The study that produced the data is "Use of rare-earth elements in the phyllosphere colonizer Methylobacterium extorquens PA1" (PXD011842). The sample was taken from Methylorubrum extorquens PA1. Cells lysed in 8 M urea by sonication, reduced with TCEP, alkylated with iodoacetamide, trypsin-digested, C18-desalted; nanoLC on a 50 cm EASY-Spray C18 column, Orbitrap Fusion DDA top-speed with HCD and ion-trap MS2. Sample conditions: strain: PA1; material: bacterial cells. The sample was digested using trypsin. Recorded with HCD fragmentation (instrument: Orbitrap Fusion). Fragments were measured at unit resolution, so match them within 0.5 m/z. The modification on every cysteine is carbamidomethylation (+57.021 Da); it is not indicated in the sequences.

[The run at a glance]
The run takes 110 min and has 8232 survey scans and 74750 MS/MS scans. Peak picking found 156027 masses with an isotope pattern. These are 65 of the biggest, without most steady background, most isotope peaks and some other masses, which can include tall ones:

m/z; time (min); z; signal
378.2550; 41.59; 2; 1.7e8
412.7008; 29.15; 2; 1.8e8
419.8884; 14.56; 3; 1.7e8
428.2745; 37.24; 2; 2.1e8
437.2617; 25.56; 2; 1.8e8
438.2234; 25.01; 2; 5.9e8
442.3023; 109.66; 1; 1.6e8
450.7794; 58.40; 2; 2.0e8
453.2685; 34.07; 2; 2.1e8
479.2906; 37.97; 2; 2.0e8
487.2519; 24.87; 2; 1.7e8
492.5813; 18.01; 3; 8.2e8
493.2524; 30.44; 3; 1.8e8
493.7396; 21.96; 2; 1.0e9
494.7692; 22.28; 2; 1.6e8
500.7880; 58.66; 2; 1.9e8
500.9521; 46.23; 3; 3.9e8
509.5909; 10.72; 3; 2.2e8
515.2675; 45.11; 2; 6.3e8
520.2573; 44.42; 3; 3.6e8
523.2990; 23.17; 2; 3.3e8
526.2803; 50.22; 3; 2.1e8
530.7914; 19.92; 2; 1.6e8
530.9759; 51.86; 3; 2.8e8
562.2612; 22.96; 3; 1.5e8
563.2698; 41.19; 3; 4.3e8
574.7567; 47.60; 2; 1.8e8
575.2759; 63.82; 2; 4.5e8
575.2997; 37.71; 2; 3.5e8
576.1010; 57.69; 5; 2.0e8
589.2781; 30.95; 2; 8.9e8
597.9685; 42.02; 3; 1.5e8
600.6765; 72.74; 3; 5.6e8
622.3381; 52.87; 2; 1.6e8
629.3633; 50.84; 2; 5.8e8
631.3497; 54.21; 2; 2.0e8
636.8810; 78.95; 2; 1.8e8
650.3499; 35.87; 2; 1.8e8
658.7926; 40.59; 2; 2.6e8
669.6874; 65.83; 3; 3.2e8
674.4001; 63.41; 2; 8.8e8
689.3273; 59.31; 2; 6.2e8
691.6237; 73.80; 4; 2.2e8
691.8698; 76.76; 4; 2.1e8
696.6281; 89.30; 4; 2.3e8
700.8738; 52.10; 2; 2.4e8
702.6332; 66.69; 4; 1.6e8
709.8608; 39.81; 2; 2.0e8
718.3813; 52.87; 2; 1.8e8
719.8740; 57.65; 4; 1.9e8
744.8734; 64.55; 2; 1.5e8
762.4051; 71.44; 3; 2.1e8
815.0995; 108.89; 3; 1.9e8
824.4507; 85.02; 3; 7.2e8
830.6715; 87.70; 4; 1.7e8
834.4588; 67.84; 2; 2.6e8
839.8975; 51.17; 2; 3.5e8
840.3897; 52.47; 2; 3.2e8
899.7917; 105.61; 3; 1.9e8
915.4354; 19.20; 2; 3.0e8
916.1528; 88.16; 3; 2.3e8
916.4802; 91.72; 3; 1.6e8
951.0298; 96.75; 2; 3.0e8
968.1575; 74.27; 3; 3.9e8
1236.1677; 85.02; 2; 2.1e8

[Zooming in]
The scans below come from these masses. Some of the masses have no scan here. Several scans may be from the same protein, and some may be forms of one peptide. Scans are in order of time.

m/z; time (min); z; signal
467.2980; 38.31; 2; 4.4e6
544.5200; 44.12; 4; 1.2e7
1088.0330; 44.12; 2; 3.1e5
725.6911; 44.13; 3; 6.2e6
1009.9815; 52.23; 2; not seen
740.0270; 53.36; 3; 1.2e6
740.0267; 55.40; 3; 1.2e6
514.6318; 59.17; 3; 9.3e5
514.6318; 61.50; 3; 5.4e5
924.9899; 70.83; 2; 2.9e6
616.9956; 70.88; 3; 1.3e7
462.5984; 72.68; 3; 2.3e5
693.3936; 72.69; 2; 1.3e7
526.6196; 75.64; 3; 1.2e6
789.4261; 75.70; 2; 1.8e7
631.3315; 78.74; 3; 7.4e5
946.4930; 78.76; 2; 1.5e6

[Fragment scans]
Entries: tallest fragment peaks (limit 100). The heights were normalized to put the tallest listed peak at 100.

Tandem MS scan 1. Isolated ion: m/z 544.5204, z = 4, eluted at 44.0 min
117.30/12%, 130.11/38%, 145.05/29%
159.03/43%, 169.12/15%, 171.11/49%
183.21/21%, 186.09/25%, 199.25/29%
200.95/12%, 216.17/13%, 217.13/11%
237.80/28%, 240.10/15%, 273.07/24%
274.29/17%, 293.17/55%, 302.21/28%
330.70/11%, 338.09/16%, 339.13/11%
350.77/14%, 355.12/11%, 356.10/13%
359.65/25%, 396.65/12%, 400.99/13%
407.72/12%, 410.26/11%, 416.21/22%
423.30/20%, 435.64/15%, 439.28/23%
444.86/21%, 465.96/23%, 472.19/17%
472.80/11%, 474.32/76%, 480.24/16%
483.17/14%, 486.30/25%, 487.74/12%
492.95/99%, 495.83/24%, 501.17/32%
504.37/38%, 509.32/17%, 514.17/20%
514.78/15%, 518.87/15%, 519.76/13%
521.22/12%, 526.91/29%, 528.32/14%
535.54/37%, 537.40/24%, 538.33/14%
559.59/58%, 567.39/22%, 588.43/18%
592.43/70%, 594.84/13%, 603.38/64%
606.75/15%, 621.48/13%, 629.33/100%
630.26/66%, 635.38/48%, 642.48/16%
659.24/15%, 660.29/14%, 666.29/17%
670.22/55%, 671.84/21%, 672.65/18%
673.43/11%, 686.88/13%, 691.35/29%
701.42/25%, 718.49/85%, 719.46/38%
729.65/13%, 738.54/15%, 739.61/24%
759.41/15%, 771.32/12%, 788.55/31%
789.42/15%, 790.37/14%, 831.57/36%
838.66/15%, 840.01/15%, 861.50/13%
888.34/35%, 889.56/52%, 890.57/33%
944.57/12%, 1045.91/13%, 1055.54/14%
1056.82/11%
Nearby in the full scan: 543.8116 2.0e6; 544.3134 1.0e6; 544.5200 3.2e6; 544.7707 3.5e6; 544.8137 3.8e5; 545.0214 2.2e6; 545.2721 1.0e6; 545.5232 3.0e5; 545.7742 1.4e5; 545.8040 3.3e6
Peak assignments:
474.32 → y5
603.38 → y6 +E
718.49 → y7 +D
831.57 → y8 +L
588.43 → y11++ +TGW
670.22 → y12++ +Y
738.54 → y13++ +H
492.95 → y13+++
838.66 → y15++ +TV
559.59 → y15+++
888.34 → y16++ +V
592.43 → y16+++
635.38 → y17+++ +Q
145.05 → b2 +SG
273.07 → b3 +Q
501.17 → b9++
729.65 → b13++ or y13-H2O++
159.03 → immonium W
719.46 → y7 13C
Proposed sequence: SGQQVTVHYTGWLDEGGGKR [99%]

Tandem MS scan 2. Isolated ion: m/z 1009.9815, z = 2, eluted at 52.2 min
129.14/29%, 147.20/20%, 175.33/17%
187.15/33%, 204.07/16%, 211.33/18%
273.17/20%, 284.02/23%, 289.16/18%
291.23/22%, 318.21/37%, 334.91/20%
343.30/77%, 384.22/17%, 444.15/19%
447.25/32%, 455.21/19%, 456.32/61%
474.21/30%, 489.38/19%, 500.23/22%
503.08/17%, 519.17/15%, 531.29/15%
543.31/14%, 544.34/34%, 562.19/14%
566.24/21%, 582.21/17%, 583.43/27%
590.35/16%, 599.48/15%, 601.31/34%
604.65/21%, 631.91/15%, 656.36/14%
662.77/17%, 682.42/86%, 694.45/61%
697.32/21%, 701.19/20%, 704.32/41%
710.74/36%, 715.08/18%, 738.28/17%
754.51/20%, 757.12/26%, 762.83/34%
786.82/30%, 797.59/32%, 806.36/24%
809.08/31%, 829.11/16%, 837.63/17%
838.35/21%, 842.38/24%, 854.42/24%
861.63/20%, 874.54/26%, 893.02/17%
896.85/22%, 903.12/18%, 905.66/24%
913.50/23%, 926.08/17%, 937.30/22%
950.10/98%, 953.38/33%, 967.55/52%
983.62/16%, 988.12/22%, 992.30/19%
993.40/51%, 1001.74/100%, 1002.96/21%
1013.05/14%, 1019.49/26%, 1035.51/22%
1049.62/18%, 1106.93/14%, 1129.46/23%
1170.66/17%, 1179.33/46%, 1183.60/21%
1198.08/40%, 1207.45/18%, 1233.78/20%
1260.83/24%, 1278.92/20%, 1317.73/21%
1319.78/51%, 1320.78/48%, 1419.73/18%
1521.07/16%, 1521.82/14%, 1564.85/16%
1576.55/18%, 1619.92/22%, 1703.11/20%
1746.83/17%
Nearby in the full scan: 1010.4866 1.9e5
Compared with scan 1, the neutral mass is about 156.10 Da lighter. Shared peaks include scan 1's b3. Shifted by that mass: scan 1's y5 to 318.21 (y4 here), y6 to 447.25 (y5 here), y7 to 562.19 (y6 here).
Peak assignments:
147.20 → y1 +K
204.07 → y2 +G
318.21 → y4 +GG
447.25 → y5 +E
562.19 → y6 +D
861.63 → y8 +WL
1019.49 → y10 +TG
1319.78 → y12 +HY
1746.83 → y16
273.17 → b3 +SGQ
500.23 → b5 +QV
601.31 → b6 +T
837.63 → b8 +VH
129.14 → y1-H2O
384.22 → b4-NH3
682.42 → b7-H2O
1320.78 → y12 13C
Proposed sequence: SGQQVTVHYTGWLDEGGGK [99%]

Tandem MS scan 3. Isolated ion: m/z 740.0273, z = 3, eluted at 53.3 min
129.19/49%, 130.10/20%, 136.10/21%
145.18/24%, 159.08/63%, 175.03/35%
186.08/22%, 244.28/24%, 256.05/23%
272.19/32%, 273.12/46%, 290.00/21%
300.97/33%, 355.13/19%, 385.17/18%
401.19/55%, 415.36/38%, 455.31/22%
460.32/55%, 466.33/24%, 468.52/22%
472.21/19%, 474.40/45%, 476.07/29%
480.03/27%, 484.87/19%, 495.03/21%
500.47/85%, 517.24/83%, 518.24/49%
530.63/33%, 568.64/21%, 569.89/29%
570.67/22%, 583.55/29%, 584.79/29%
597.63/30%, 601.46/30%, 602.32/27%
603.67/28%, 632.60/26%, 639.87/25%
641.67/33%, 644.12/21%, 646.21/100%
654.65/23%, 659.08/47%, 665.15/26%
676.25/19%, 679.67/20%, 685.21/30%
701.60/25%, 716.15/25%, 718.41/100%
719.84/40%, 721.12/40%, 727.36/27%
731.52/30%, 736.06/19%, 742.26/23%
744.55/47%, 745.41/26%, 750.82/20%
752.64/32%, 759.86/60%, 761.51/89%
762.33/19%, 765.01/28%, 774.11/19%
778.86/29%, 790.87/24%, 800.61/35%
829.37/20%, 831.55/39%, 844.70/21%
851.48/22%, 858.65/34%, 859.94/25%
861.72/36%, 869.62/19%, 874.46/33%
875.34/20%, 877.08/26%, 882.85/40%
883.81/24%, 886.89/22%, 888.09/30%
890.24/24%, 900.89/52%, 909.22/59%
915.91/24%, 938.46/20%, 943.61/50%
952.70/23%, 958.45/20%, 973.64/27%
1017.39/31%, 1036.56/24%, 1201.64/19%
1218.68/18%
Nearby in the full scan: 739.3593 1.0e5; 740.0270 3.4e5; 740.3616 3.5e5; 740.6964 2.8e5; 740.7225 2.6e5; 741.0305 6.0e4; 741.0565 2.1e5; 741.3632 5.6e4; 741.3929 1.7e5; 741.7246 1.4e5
Compared with scan 1, the neutral mass is about 43.01 Da heavier. The peaks in common include that scan's b2 and b3. Shifted by that mass, divided by the ion's charge: that scan's y5 to 517.24, y6 to 646.21, y7 to 761.51, y8 to 874.46, y13++ to 759.86.
Peak assignments:
175.03 → y1 +R
460.32 → y4 +GGK(carb)
517.24 → y5 +G
646.21 → y6 +E
761.51 → y7 +D
874.46 → y8 +L
1218.68 → y11 +TGW
759.86 → y13++ +HY
859.94 → y15++ +TV
973.64 → y17++ +QV
145.18 → b2 +SG
273.12 → b3 +Q
401.19 → b4 +Q
472.21 → a5
136.10 → immonium Y
159.08 → immonium W
762.33 → y7 13C
875.34 → y8 13C
Proposed sequence: SGQQVTVHYTGWLDEGGGK(carb)R [85%]

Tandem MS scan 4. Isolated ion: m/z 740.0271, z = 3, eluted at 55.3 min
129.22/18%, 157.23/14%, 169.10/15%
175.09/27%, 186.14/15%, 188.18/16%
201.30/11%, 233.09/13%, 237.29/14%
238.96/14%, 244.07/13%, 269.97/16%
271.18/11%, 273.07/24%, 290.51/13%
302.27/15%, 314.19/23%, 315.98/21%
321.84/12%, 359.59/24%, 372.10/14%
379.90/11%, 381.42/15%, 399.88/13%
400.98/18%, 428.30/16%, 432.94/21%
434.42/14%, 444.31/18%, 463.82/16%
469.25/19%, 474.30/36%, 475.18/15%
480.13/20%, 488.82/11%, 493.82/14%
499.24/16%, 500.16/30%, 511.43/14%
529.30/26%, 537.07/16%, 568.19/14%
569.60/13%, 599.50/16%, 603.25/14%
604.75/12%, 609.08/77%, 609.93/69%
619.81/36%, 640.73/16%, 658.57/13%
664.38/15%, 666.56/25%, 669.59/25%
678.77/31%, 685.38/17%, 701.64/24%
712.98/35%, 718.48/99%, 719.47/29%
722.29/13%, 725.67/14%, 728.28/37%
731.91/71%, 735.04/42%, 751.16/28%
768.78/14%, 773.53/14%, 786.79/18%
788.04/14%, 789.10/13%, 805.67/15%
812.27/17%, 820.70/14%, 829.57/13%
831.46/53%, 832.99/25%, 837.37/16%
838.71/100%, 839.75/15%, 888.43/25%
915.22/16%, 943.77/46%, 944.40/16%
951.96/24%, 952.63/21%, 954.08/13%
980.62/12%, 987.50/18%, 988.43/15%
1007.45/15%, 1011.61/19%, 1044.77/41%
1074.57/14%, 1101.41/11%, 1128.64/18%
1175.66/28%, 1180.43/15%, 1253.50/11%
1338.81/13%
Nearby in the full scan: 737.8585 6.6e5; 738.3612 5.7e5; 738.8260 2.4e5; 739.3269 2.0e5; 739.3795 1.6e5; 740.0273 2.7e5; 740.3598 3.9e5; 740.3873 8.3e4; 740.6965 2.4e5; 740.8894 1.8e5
Against scan 1, the neutral mass is about 43.01 Da heavier. Recurring here: that scan's y5, y6, y7, y8, y15++ and y16++. Shifted by that mass: that scan's b2 to 188.18.
Peak assignments:
175.09 → y1 +R
474.30 → y5
603.25 → y6 +E
718.48 → y7 +D
831.46 → y8 +L
1074.57 → y10 +GW
1175.66 → y11 +T
838.71 → y15++
888.43 → y16++ +V
951.96 → y17++ +Q
1044.77 → y19++ +GQ
188.18 → b2 +(carb)-SG
444.31 → b4 +QQ
751.16 → b13++
475.18 → y5 13C
719.47 → y7 13C
Proposed sequence: (carb)-SGQQVTVHYTGWLDEGGGKR [85%]

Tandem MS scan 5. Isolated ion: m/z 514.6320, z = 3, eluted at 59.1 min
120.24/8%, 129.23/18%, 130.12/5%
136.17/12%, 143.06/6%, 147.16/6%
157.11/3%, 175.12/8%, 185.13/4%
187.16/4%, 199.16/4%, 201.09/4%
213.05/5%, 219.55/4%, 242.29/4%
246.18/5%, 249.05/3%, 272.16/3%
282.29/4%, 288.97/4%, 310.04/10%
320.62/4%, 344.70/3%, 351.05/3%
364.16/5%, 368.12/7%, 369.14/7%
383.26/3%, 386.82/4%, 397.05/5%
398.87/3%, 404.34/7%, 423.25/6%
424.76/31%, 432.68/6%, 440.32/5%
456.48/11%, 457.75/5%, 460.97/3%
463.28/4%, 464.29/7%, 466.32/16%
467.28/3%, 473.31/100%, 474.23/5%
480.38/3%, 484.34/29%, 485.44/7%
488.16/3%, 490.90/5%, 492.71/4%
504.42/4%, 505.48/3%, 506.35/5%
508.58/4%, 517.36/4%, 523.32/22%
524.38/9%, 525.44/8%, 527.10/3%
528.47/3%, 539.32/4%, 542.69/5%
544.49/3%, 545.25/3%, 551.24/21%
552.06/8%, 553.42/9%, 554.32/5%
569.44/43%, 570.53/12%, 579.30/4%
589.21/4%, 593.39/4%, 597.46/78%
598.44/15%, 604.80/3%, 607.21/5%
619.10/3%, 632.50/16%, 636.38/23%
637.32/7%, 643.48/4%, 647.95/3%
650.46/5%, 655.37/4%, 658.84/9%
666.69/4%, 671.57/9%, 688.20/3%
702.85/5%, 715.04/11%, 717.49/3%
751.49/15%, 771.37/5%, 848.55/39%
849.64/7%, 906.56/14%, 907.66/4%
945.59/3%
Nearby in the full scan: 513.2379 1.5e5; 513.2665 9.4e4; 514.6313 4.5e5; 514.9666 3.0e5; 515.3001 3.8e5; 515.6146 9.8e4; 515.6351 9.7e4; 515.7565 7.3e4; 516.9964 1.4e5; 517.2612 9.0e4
Peak assignments:
175.12 → y1 +R
246.18 → y2 +A
466.32 → y4 +YG
523.32 → y5 +G
636.38 → y6 +L
751.49 → y7 +D
848.55 → y8 +P
424.76 → y8++
945.59 → y9 +P
473.31 → y9++
383.26 → b3 +RIL
484.34 → b4 +T
597.46 → b5 +I
906.56 → b8 +PPD
129.23 → a1
242.29 → a2
569.44 → a5
136.17 → immonium Y
467.28 → y4 13C
485.44 → b4 13C
524.38 → y5 13C
598.44 → b5 13C
637.32 → y6 13C
849.64 → y8 13C
907.66 → b8 13C
Proposed sequence: RILTIPPDLGYGAR [99%]

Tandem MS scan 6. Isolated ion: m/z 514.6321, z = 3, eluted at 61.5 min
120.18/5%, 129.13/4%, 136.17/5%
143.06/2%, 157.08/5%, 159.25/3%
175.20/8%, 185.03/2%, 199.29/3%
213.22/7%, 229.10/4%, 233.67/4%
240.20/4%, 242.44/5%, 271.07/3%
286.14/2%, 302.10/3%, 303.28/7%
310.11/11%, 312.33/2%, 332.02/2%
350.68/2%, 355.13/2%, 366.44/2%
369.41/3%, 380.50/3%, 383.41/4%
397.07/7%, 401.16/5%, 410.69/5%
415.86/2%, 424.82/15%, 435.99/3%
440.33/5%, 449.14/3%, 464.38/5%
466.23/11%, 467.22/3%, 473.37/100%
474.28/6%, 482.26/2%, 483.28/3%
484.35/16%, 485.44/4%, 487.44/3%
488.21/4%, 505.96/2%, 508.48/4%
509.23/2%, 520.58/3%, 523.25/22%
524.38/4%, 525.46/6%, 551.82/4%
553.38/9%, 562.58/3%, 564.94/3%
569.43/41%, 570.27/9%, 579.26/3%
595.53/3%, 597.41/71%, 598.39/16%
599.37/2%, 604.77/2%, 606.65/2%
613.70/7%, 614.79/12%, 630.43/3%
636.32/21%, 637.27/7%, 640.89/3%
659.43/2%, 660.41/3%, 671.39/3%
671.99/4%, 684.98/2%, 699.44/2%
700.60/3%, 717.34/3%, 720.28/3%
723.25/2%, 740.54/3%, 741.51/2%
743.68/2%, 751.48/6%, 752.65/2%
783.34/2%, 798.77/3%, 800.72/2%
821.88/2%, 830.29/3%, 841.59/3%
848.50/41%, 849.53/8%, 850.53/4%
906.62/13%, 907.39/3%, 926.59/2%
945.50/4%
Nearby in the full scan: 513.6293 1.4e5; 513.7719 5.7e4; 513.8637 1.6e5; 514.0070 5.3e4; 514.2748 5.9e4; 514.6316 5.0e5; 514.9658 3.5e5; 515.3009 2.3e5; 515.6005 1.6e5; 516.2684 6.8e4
The same precursor as scan 5, but 2 min later. Shared peaks include that scan's y4, y5, y6, y7, y8, y8++, y9 and y9++.
Peak assignments:
175.20 → y1 +R
303.28 → y3 +GA
466.23 → y4 +Y
523.25 → y5 +G
636.32 → y6 +L
751.48 → y7 +D
848.50 → y8 +P
424.82 → y8++
945.50 → y9 +P
473.37 → y9++
383.41 → b3 +RIL
484.35 → b4 +T
597.41 → b5 +I
906.62 → b8 +PPD
569.43 → a5
136.17 → immonium Y
467.22 → y4 13C
485.44 → b4 13C
524.38 → y5 13C
598.39 → b5 13C
637.27 → y6 13C
752.65 → y7 13C
849.53 → y8 13C
Proposed sequence: RILTIPPDLGYGAR [99%]

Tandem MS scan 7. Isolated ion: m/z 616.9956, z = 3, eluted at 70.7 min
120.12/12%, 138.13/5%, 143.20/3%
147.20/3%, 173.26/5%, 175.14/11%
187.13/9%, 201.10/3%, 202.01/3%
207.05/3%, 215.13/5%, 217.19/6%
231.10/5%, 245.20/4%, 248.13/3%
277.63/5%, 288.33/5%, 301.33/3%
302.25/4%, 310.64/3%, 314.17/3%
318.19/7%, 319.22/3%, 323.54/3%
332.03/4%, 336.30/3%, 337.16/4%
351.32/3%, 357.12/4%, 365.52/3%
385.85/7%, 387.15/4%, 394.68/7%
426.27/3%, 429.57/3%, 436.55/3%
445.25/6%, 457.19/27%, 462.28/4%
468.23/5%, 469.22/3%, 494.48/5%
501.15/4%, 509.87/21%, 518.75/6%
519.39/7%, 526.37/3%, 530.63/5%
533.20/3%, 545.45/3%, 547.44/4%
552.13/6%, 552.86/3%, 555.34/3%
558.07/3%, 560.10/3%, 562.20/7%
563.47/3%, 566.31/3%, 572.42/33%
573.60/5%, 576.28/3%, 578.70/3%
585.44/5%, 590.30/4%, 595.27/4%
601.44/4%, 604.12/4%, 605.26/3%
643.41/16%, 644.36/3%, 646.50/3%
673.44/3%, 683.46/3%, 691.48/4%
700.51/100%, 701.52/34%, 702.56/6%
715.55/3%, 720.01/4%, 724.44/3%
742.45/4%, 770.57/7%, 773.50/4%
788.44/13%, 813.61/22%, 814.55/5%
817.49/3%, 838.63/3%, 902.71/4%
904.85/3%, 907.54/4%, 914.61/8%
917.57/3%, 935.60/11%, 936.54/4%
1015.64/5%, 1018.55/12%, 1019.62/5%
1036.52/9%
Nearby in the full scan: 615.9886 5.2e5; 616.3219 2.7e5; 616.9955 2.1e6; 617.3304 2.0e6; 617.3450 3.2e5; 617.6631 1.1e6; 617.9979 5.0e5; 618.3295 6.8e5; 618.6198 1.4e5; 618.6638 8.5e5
Peak assignments:
175.14 → y1 +R
288.33 → y2 +I
572.42 → y5 +GQV
643.41 → y6 +A
700.51 → y7 +G
813.61 → y8 +I
914.61 → y9 +T
457.19 → b4
788.44 → b7 +PFS
935.60 → b8 +F
1036.52 → b9 +T
1018.55 → b9-H2O
509.87 → b9-H2O++
120.12 → immonium F
573.60 → y5 13C
644.36 → y6 13C
701.52 → y7 13C
814.55 → y8 13C
936.54 → b8 13C
1019.62 → b9-H2O 13C
Proposed sequence: DRGQPFSFTIGAGQVIR [99%]

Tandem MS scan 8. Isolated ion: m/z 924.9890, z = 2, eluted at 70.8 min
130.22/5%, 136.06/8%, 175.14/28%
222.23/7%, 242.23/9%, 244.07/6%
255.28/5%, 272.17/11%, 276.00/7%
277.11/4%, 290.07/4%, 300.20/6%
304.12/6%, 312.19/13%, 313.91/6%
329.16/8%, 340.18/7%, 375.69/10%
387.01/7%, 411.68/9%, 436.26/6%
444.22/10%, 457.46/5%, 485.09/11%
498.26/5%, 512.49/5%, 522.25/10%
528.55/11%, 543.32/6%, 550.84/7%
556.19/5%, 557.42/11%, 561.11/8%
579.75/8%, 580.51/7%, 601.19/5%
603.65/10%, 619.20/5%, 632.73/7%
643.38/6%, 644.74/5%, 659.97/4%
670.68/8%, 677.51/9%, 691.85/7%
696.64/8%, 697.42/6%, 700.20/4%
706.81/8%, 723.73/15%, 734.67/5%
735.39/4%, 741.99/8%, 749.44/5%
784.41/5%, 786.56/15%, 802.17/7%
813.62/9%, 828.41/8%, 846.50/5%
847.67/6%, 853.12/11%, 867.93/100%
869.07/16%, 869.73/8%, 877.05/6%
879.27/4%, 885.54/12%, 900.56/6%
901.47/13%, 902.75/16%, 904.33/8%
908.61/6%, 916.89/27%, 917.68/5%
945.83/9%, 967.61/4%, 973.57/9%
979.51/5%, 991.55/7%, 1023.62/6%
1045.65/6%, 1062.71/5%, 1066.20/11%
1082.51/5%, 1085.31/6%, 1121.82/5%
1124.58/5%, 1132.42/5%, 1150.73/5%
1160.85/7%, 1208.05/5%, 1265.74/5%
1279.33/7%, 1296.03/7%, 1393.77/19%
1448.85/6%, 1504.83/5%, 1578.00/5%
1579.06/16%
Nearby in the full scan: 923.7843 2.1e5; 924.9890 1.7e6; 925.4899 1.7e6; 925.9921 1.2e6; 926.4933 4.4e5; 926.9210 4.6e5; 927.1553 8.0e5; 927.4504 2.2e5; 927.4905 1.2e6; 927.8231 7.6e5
The same neutral mass as scan 7, at another charge and at about the same time. Shared peaks include scan 7's y1, y6 and y8.
Peak assignments:
175.14 → y1 +R
643.38 → y6
813.62 → y8 +IG
867.93 → y16++
272.17 → b2 +DR
329.16 → b3 +G
498.26 → y4-NH3
255.28 → b2-NH3
312.19 → b3-NH3
244.07 → a2
Proposed sequence: DRGQPFSFTIGAGQVIR [99%]

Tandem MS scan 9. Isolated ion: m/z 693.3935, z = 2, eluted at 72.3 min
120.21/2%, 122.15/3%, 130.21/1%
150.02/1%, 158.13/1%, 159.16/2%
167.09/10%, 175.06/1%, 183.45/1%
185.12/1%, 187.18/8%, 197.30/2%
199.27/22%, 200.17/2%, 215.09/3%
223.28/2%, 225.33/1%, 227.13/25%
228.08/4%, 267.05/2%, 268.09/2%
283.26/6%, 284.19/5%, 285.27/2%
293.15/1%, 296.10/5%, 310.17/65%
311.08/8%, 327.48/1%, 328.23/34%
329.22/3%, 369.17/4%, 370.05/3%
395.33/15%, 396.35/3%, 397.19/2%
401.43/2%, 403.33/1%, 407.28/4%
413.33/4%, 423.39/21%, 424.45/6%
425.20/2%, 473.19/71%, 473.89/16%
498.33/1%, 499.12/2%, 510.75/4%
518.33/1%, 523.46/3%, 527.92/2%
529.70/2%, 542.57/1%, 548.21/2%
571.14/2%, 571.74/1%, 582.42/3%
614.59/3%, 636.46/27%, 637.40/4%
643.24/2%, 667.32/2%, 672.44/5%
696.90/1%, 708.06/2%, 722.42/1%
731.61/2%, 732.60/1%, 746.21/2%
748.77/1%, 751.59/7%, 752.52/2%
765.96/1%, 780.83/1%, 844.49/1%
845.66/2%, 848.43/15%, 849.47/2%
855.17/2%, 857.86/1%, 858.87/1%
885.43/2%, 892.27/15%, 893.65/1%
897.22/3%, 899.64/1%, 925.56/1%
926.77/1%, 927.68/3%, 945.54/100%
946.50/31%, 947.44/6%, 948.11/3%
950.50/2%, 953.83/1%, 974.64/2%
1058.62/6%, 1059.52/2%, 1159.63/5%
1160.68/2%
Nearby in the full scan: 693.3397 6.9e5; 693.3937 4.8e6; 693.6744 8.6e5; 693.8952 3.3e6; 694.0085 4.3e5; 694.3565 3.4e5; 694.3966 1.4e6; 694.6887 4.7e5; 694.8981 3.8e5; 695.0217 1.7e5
Compared with scan 5, this peptide measures about 156.10 Da lighter. Shared peaks include scan 5's y6, y8, y9 and y9++. Moved by the same mass: scan 5's b3 to 227.13 (b2 here), b4 to 328.23 (b3 here).
Peak assignments:
636.46 → y6
848.43 → y8 +PD
945.54 → y9 +P
473.19 → y9++
1058.62 → y10 +I
1159.63 → y11 +T
227.13 → b2 +IL
328.23 → b3 +T
310.17 → b3-H2O
423.39 → b4-H2O
199.27 → a2
413.33 → a4
424.45 → b4-H2O 13C
637.40 → y6 13C
849.47 → y8 13C
946.50 → y9 13C
1059.52 → y10 13C
1160.68 → y11 13C
Proposed sequence: ILTIPPDLGYGAR [99%]

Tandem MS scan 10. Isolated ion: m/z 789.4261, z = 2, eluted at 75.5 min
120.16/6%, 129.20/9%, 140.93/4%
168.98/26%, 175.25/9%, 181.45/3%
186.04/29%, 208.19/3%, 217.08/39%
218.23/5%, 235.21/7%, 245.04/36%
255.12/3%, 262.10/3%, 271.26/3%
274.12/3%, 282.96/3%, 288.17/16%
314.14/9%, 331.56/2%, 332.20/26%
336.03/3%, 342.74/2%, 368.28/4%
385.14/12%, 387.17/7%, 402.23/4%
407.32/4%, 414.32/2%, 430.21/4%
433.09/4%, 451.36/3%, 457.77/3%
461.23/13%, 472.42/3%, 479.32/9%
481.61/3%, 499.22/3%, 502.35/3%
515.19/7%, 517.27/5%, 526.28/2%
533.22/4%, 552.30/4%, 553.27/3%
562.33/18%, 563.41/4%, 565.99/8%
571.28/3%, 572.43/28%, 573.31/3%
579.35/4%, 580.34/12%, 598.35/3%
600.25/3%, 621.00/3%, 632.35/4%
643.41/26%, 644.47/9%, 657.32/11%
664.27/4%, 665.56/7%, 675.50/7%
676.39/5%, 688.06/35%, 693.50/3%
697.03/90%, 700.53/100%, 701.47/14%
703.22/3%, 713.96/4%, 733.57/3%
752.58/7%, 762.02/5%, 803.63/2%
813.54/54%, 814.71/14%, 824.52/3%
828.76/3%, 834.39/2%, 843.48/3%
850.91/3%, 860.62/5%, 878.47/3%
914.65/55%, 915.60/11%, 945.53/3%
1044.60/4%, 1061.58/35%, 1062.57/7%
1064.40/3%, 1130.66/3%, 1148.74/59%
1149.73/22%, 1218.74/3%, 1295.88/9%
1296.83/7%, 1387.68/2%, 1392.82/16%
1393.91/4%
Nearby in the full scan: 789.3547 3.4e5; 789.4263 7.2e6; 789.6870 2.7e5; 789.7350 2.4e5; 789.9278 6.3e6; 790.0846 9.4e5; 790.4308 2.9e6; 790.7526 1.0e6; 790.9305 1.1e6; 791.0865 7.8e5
Relative to scan 8, the neutral mass is about 271.13 Da lighter. Recurring here: scan 8's y1, y6 and y8.
Peak assignments:
175.25 → y1 +R
288.17 → y2 +I
387.17 → y3 +V
572.43 → y5 +GQ
643.41 → y6 +A
700.53 → y7 +G
813.54 → y8 +I
914.65 → y9 +T
1061.58 → y10 +F
1148.74 → y11 +S
1295.88 → y12 +F
1392.82 → y13 +P
697.03 → y13++
186.04 → b2 +GQ
430.21 → b4 +PF
517.27 → b5 +S
664.27 → b6 +F
878.47 → b8 +TI
271.26 → y2-NH3
1044.60 → y10-NH3
1130.66 → y11-H2O
688.06 → y13-H2O++
168.98 → b2-NH3
499.22 → b5-H2O
860.62 → b8-H2O
255.12 → a3
402.23 → a4
120.16 → immonium F
573.31 → y5 13C
644.47 → y6 13C
701.47 → y7 13C
814.71 → y8 13C
915.60 → y9 13C
1062.57 → y10 13C
1149.73 → y11 13C
1296.83 → y12 13C
1393.91 → y13 13C
Proposed sequence: GQPFSFTIGAGQVIR [99%]

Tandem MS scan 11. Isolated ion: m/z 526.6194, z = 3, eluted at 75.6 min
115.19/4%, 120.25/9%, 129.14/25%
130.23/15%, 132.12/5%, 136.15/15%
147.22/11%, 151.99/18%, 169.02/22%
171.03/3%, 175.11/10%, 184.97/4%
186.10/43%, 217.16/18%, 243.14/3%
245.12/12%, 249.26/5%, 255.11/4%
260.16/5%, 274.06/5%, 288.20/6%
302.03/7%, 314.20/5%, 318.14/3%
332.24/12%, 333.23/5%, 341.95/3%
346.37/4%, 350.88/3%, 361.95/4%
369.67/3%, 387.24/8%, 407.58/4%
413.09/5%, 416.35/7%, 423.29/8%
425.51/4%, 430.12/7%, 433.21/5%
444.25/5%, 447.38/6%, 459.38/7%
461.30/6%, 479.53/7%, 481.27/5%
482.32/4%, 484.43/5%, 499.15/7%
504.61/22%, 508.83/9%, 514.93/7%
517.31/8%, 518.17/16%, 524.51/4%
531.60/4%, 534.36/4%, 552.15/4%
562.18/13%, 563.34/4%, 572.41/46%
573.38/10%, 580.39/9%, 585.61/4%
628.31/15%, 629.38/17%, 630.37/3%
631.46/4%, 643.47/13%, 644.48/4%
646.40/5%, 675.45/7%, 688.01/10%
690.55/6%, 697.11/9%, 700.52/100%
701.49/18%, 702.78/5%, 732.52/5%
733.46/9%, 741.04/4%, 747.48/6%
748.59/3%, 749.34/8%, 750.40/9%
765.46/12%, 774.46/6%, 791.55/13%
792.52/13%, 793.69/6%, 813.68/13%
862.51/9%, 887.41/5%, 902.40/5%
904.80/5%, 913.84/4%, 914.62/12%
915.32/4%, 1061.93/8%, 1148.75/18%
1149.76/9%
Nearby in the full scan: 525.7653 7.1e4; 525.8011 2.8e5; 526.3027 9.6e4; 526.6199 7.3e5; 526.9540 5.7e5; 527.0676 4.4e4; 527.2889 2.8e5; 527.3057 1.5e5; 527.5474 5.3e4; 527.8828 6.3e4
The same neutral mass as scan 10, in a different charge state and at about the same time. The peaks in common include scan 10's y3, y5, y6, y7, y8, y9, y11 and y13++.
Peak assignments:
175.11 → y1 +R
288.20 → y2 +I
387.24 → y3 +V
572.41 → y5 +GQ
643.47 → y6 +A
700.52 → y7 +G
350.88 → y7++
813.68 → y8 +I
914.62 → y9 +T
1148.75 → y11 +SF
697.11 → y13++ +PF
186.10 → b2 +GQ
517.31 → b5 +PFS
765.46 → b7 +FT
688.01 → y13-H2O++
120.25 → immonium F
573.38 → y5 13C
644.48 → y6 13C
701.49 → y7 13C
1149.76 → y11 13C
Proposed sequence: GQPFSFTIGAGQVIR [99%]

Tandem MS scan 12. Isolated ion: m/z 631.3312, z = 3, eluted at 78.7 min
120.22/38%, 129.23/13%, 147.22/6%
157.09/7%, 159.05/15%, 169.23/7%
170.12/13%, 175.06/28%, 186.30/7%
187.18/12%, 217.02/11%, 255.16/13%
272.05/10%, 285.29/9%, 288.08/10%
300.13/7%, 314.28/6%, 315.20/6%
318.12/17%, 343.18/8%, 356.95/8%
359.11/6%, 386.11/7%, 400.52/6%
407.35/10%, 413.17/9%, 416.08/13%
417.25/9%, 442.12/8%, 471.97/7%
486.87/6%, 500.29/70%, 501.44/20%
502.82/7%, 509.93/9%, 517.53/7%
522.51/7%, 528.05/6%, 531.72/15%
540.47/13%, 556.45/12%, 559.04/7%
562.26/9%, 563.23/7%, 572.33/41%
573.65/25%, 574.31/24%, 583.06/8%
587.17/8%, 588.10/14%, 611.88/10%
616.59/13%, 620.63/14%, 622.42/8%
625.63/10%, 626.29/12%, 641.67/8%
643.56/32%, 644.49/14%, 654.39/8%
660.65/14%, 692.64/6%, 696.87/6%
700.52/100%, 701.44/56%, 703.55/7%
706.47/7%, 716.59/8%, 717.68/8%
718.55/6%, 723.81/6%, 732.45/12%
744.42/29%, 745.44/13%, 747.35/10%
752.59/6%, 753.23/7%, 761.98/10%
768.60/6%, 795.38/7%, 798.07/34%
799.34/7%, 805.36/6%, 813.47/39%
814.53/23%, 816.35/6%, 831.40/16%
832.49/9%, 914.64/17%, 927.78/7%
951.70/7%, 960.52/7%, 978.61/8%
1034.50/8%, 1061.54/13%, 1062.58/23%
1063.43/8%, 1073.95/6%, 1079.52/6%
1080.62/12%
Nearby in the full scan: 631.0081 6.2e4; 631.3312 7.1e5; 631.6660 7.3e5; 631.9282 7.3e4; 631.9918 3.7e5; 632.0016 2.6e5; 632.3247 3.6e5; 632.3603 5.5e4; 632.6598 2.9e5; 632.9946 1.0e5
Against scan 7, the neutral mass is about 43.01 Da heavier. The peaks in common include that scan's y1, y2, y5, y6, y7, y8 and y9. Moved by the same mass: scan 7's b4 to 500.29, b7 to 831.40, b8 to 978.61, b9 to 1079.52.
Peak assignments:
175.06 → y1 +R
288.08 → y2 +I
572.33 → y5 +GQV
643.56 → y6 +A
700.52 → y7 +G
813.47 → y8 +I
407.35 → y8++
914.64 → y9 +T
696.87 → y13++
159.05 → b1 +(carb)-D
500.29 → b4 +RGQ
744.42 → b6 +PF
831.40 → b7 +S
978.61 → b8 +F
1079.52 → b9 +T
540.47 → b9++
960.52 → b8-H2O
1061.54 → y10 or b9-H2O
120.22 → immonium F
501.44 → b4 13C
644.49 → y6 13C
701.44 → y7 13C
745.44 → b6 13C
814.53 → y8 13C
832.49 → b7 13C
Proposed sequence: (carb)-DRGQPFSFTIGAGQVIR [75%]

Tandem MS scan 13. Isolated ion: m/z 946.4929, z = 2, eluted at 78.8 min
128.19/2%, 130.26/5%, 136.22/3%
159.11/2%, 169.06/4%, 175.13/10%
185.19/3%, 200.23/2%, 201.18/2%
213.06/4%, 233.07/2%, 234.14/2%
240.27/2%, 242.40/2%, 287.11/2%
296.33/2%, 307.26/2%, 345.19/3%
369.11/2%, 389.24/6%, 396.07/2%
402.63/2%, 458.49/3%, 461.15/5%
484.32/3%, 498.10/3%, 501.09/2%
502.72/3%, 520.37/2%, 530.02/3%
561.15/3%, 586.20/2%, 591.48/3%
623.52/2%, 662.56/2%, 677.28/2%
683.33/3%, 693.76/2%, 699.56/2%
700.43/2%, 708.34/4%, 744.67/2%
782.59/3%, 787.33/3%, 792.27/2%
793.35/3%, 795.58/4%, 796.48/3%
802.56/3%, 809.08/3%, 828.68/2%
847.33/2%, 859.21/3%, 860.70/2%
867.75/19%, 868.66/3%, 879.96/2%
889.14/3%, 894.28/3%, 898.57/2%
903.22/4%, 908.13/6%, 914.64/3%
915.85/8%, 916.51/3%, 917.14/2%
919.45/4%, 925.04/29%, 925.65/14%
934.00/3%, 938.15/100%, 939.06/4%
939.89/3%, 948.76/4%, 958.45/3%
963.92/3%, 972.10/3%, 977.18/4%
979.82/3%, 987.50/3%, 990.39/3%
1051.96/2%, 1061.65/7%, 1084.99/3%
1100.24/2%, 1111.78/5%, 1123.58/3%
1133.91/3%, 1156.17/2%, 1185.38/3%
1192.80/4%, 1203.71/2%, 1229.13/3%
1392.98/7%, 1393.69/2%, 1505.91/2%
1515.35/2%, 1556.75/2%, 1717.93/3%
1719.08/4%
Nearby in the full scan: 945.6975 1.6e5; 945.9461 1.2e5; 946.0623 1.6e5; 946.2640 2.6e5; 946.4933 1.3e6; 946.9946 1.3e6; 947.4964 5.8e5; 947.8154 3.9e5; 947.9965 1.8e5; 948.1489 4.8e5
Compared with scan 10, this peptide measures about 314.13 Da heavier. Shared peaks include scan 10's y1, y9 and y13. Shifted by that mass: that scan's b8 to 1192.80 (b10 here).
Peak assignments:
175.13 → y1 +R
914.64 → y9
1392.98 → y13
867.75 → y16++ +RGQ
159.11 → b1 +(carb)-D
1192.80 → b10
1505.91 → b14
1717.93 → b16 +VI
287.11 → a2
Proposed sequence: (carb)-DRGQPFSFTIGAGQVIR [75%]

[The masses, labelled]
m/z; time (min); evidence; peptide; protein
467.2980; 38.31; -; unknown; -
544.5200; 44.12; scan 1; SGQQVTVHYTGWLDEGGGKR; Peptidyl-prolyl cis-trans isomerase (B7KU82)
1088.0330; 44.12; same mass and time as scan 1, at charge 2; SGQQVTVHYTGWLDEGGGKR; Peptidyl-prolyl cis-trans isomerase (B7KU82)
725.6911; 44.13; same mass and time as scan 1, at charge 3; SGQQVTVHYTGWLDEGGGKR; Peptidyl-prolyl cis-trans isomerase (B7KU82)
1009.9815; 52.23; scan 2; SGQQVTVHYTGWLDEGGGK; Peptidyl-prolyl cis-trans isomerase (B7KU82)
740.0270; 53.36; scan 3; SGQQVTVHYTGWLDEGGGK(carb)R; Peptidyl-prolyl cis-trans isomerase (B7KU82)
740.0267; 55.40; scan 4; (carb)-SGQQVTVHYTGWLDEGGGKR; Peptidyl-prolyl cis-trans isomerase (B7KU82)
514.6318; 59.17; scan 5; RILTIPPDLGYGAR; Peptidyl-prolyl cis-trans isomerase (B7KU82)
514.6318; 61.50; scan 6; RILTIPPDLGYGAR; Peptidyl-prolyl cis-trans isomerase (B7KU82)
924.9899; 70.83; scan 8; DRGQPFSFTIGAGQVIR; Peptidyl-prolyl cis-trans isomerase (B7KU82)
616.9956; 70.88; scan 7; DRGQPFSFTIGAGQVIR; Peptidyl-prolyl cis-trans isomerase (B7KU82)
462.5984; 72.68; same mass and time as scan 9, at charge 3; ILTIPPDLGYGAR; Peptidyl-prolyl cis-trans isomerase (B7KU82)
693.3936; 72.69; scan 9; ILTIPPDLGYGAR; Peptidyl-prolyl cis-trans isomerase (B7KU82)
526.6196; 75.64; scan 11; GQPFSFTIGAGQVIR; Peptidyl-prolyl cis-trans isomerase (B7KU82)
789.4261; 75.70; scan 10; GQPFSFTIGAGQVIR; Peptidyl-prolyl cis-trans isomerase (B7KU82)
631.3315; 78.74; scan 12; (carb)-DRGQPFSFTIGAGQVIR (uncertain); Peptidyl-prolyl cis-trans isomerase (B7KU82), if the peptide is right
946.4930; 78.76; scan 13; (carb)-DRGQPFSFTIGAGQVIR (uncertain); Peptidyl-prolyl cis-trans isomerase (B7KU82), if the peptide is right

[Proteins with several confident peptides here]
- Scans 1, 2, 3, 4, 5, 6, 7, 8, 9, 10 and 11: 6 peptides of Peptidyl-prolyl cis-trans isomerase (Mchl_5109, B7KU82, Methylorubrum extorquens). These scans cover residues 46-65, 74-90 and 105-118 of its 140 residues. Scans 12 and 13 may belong here too.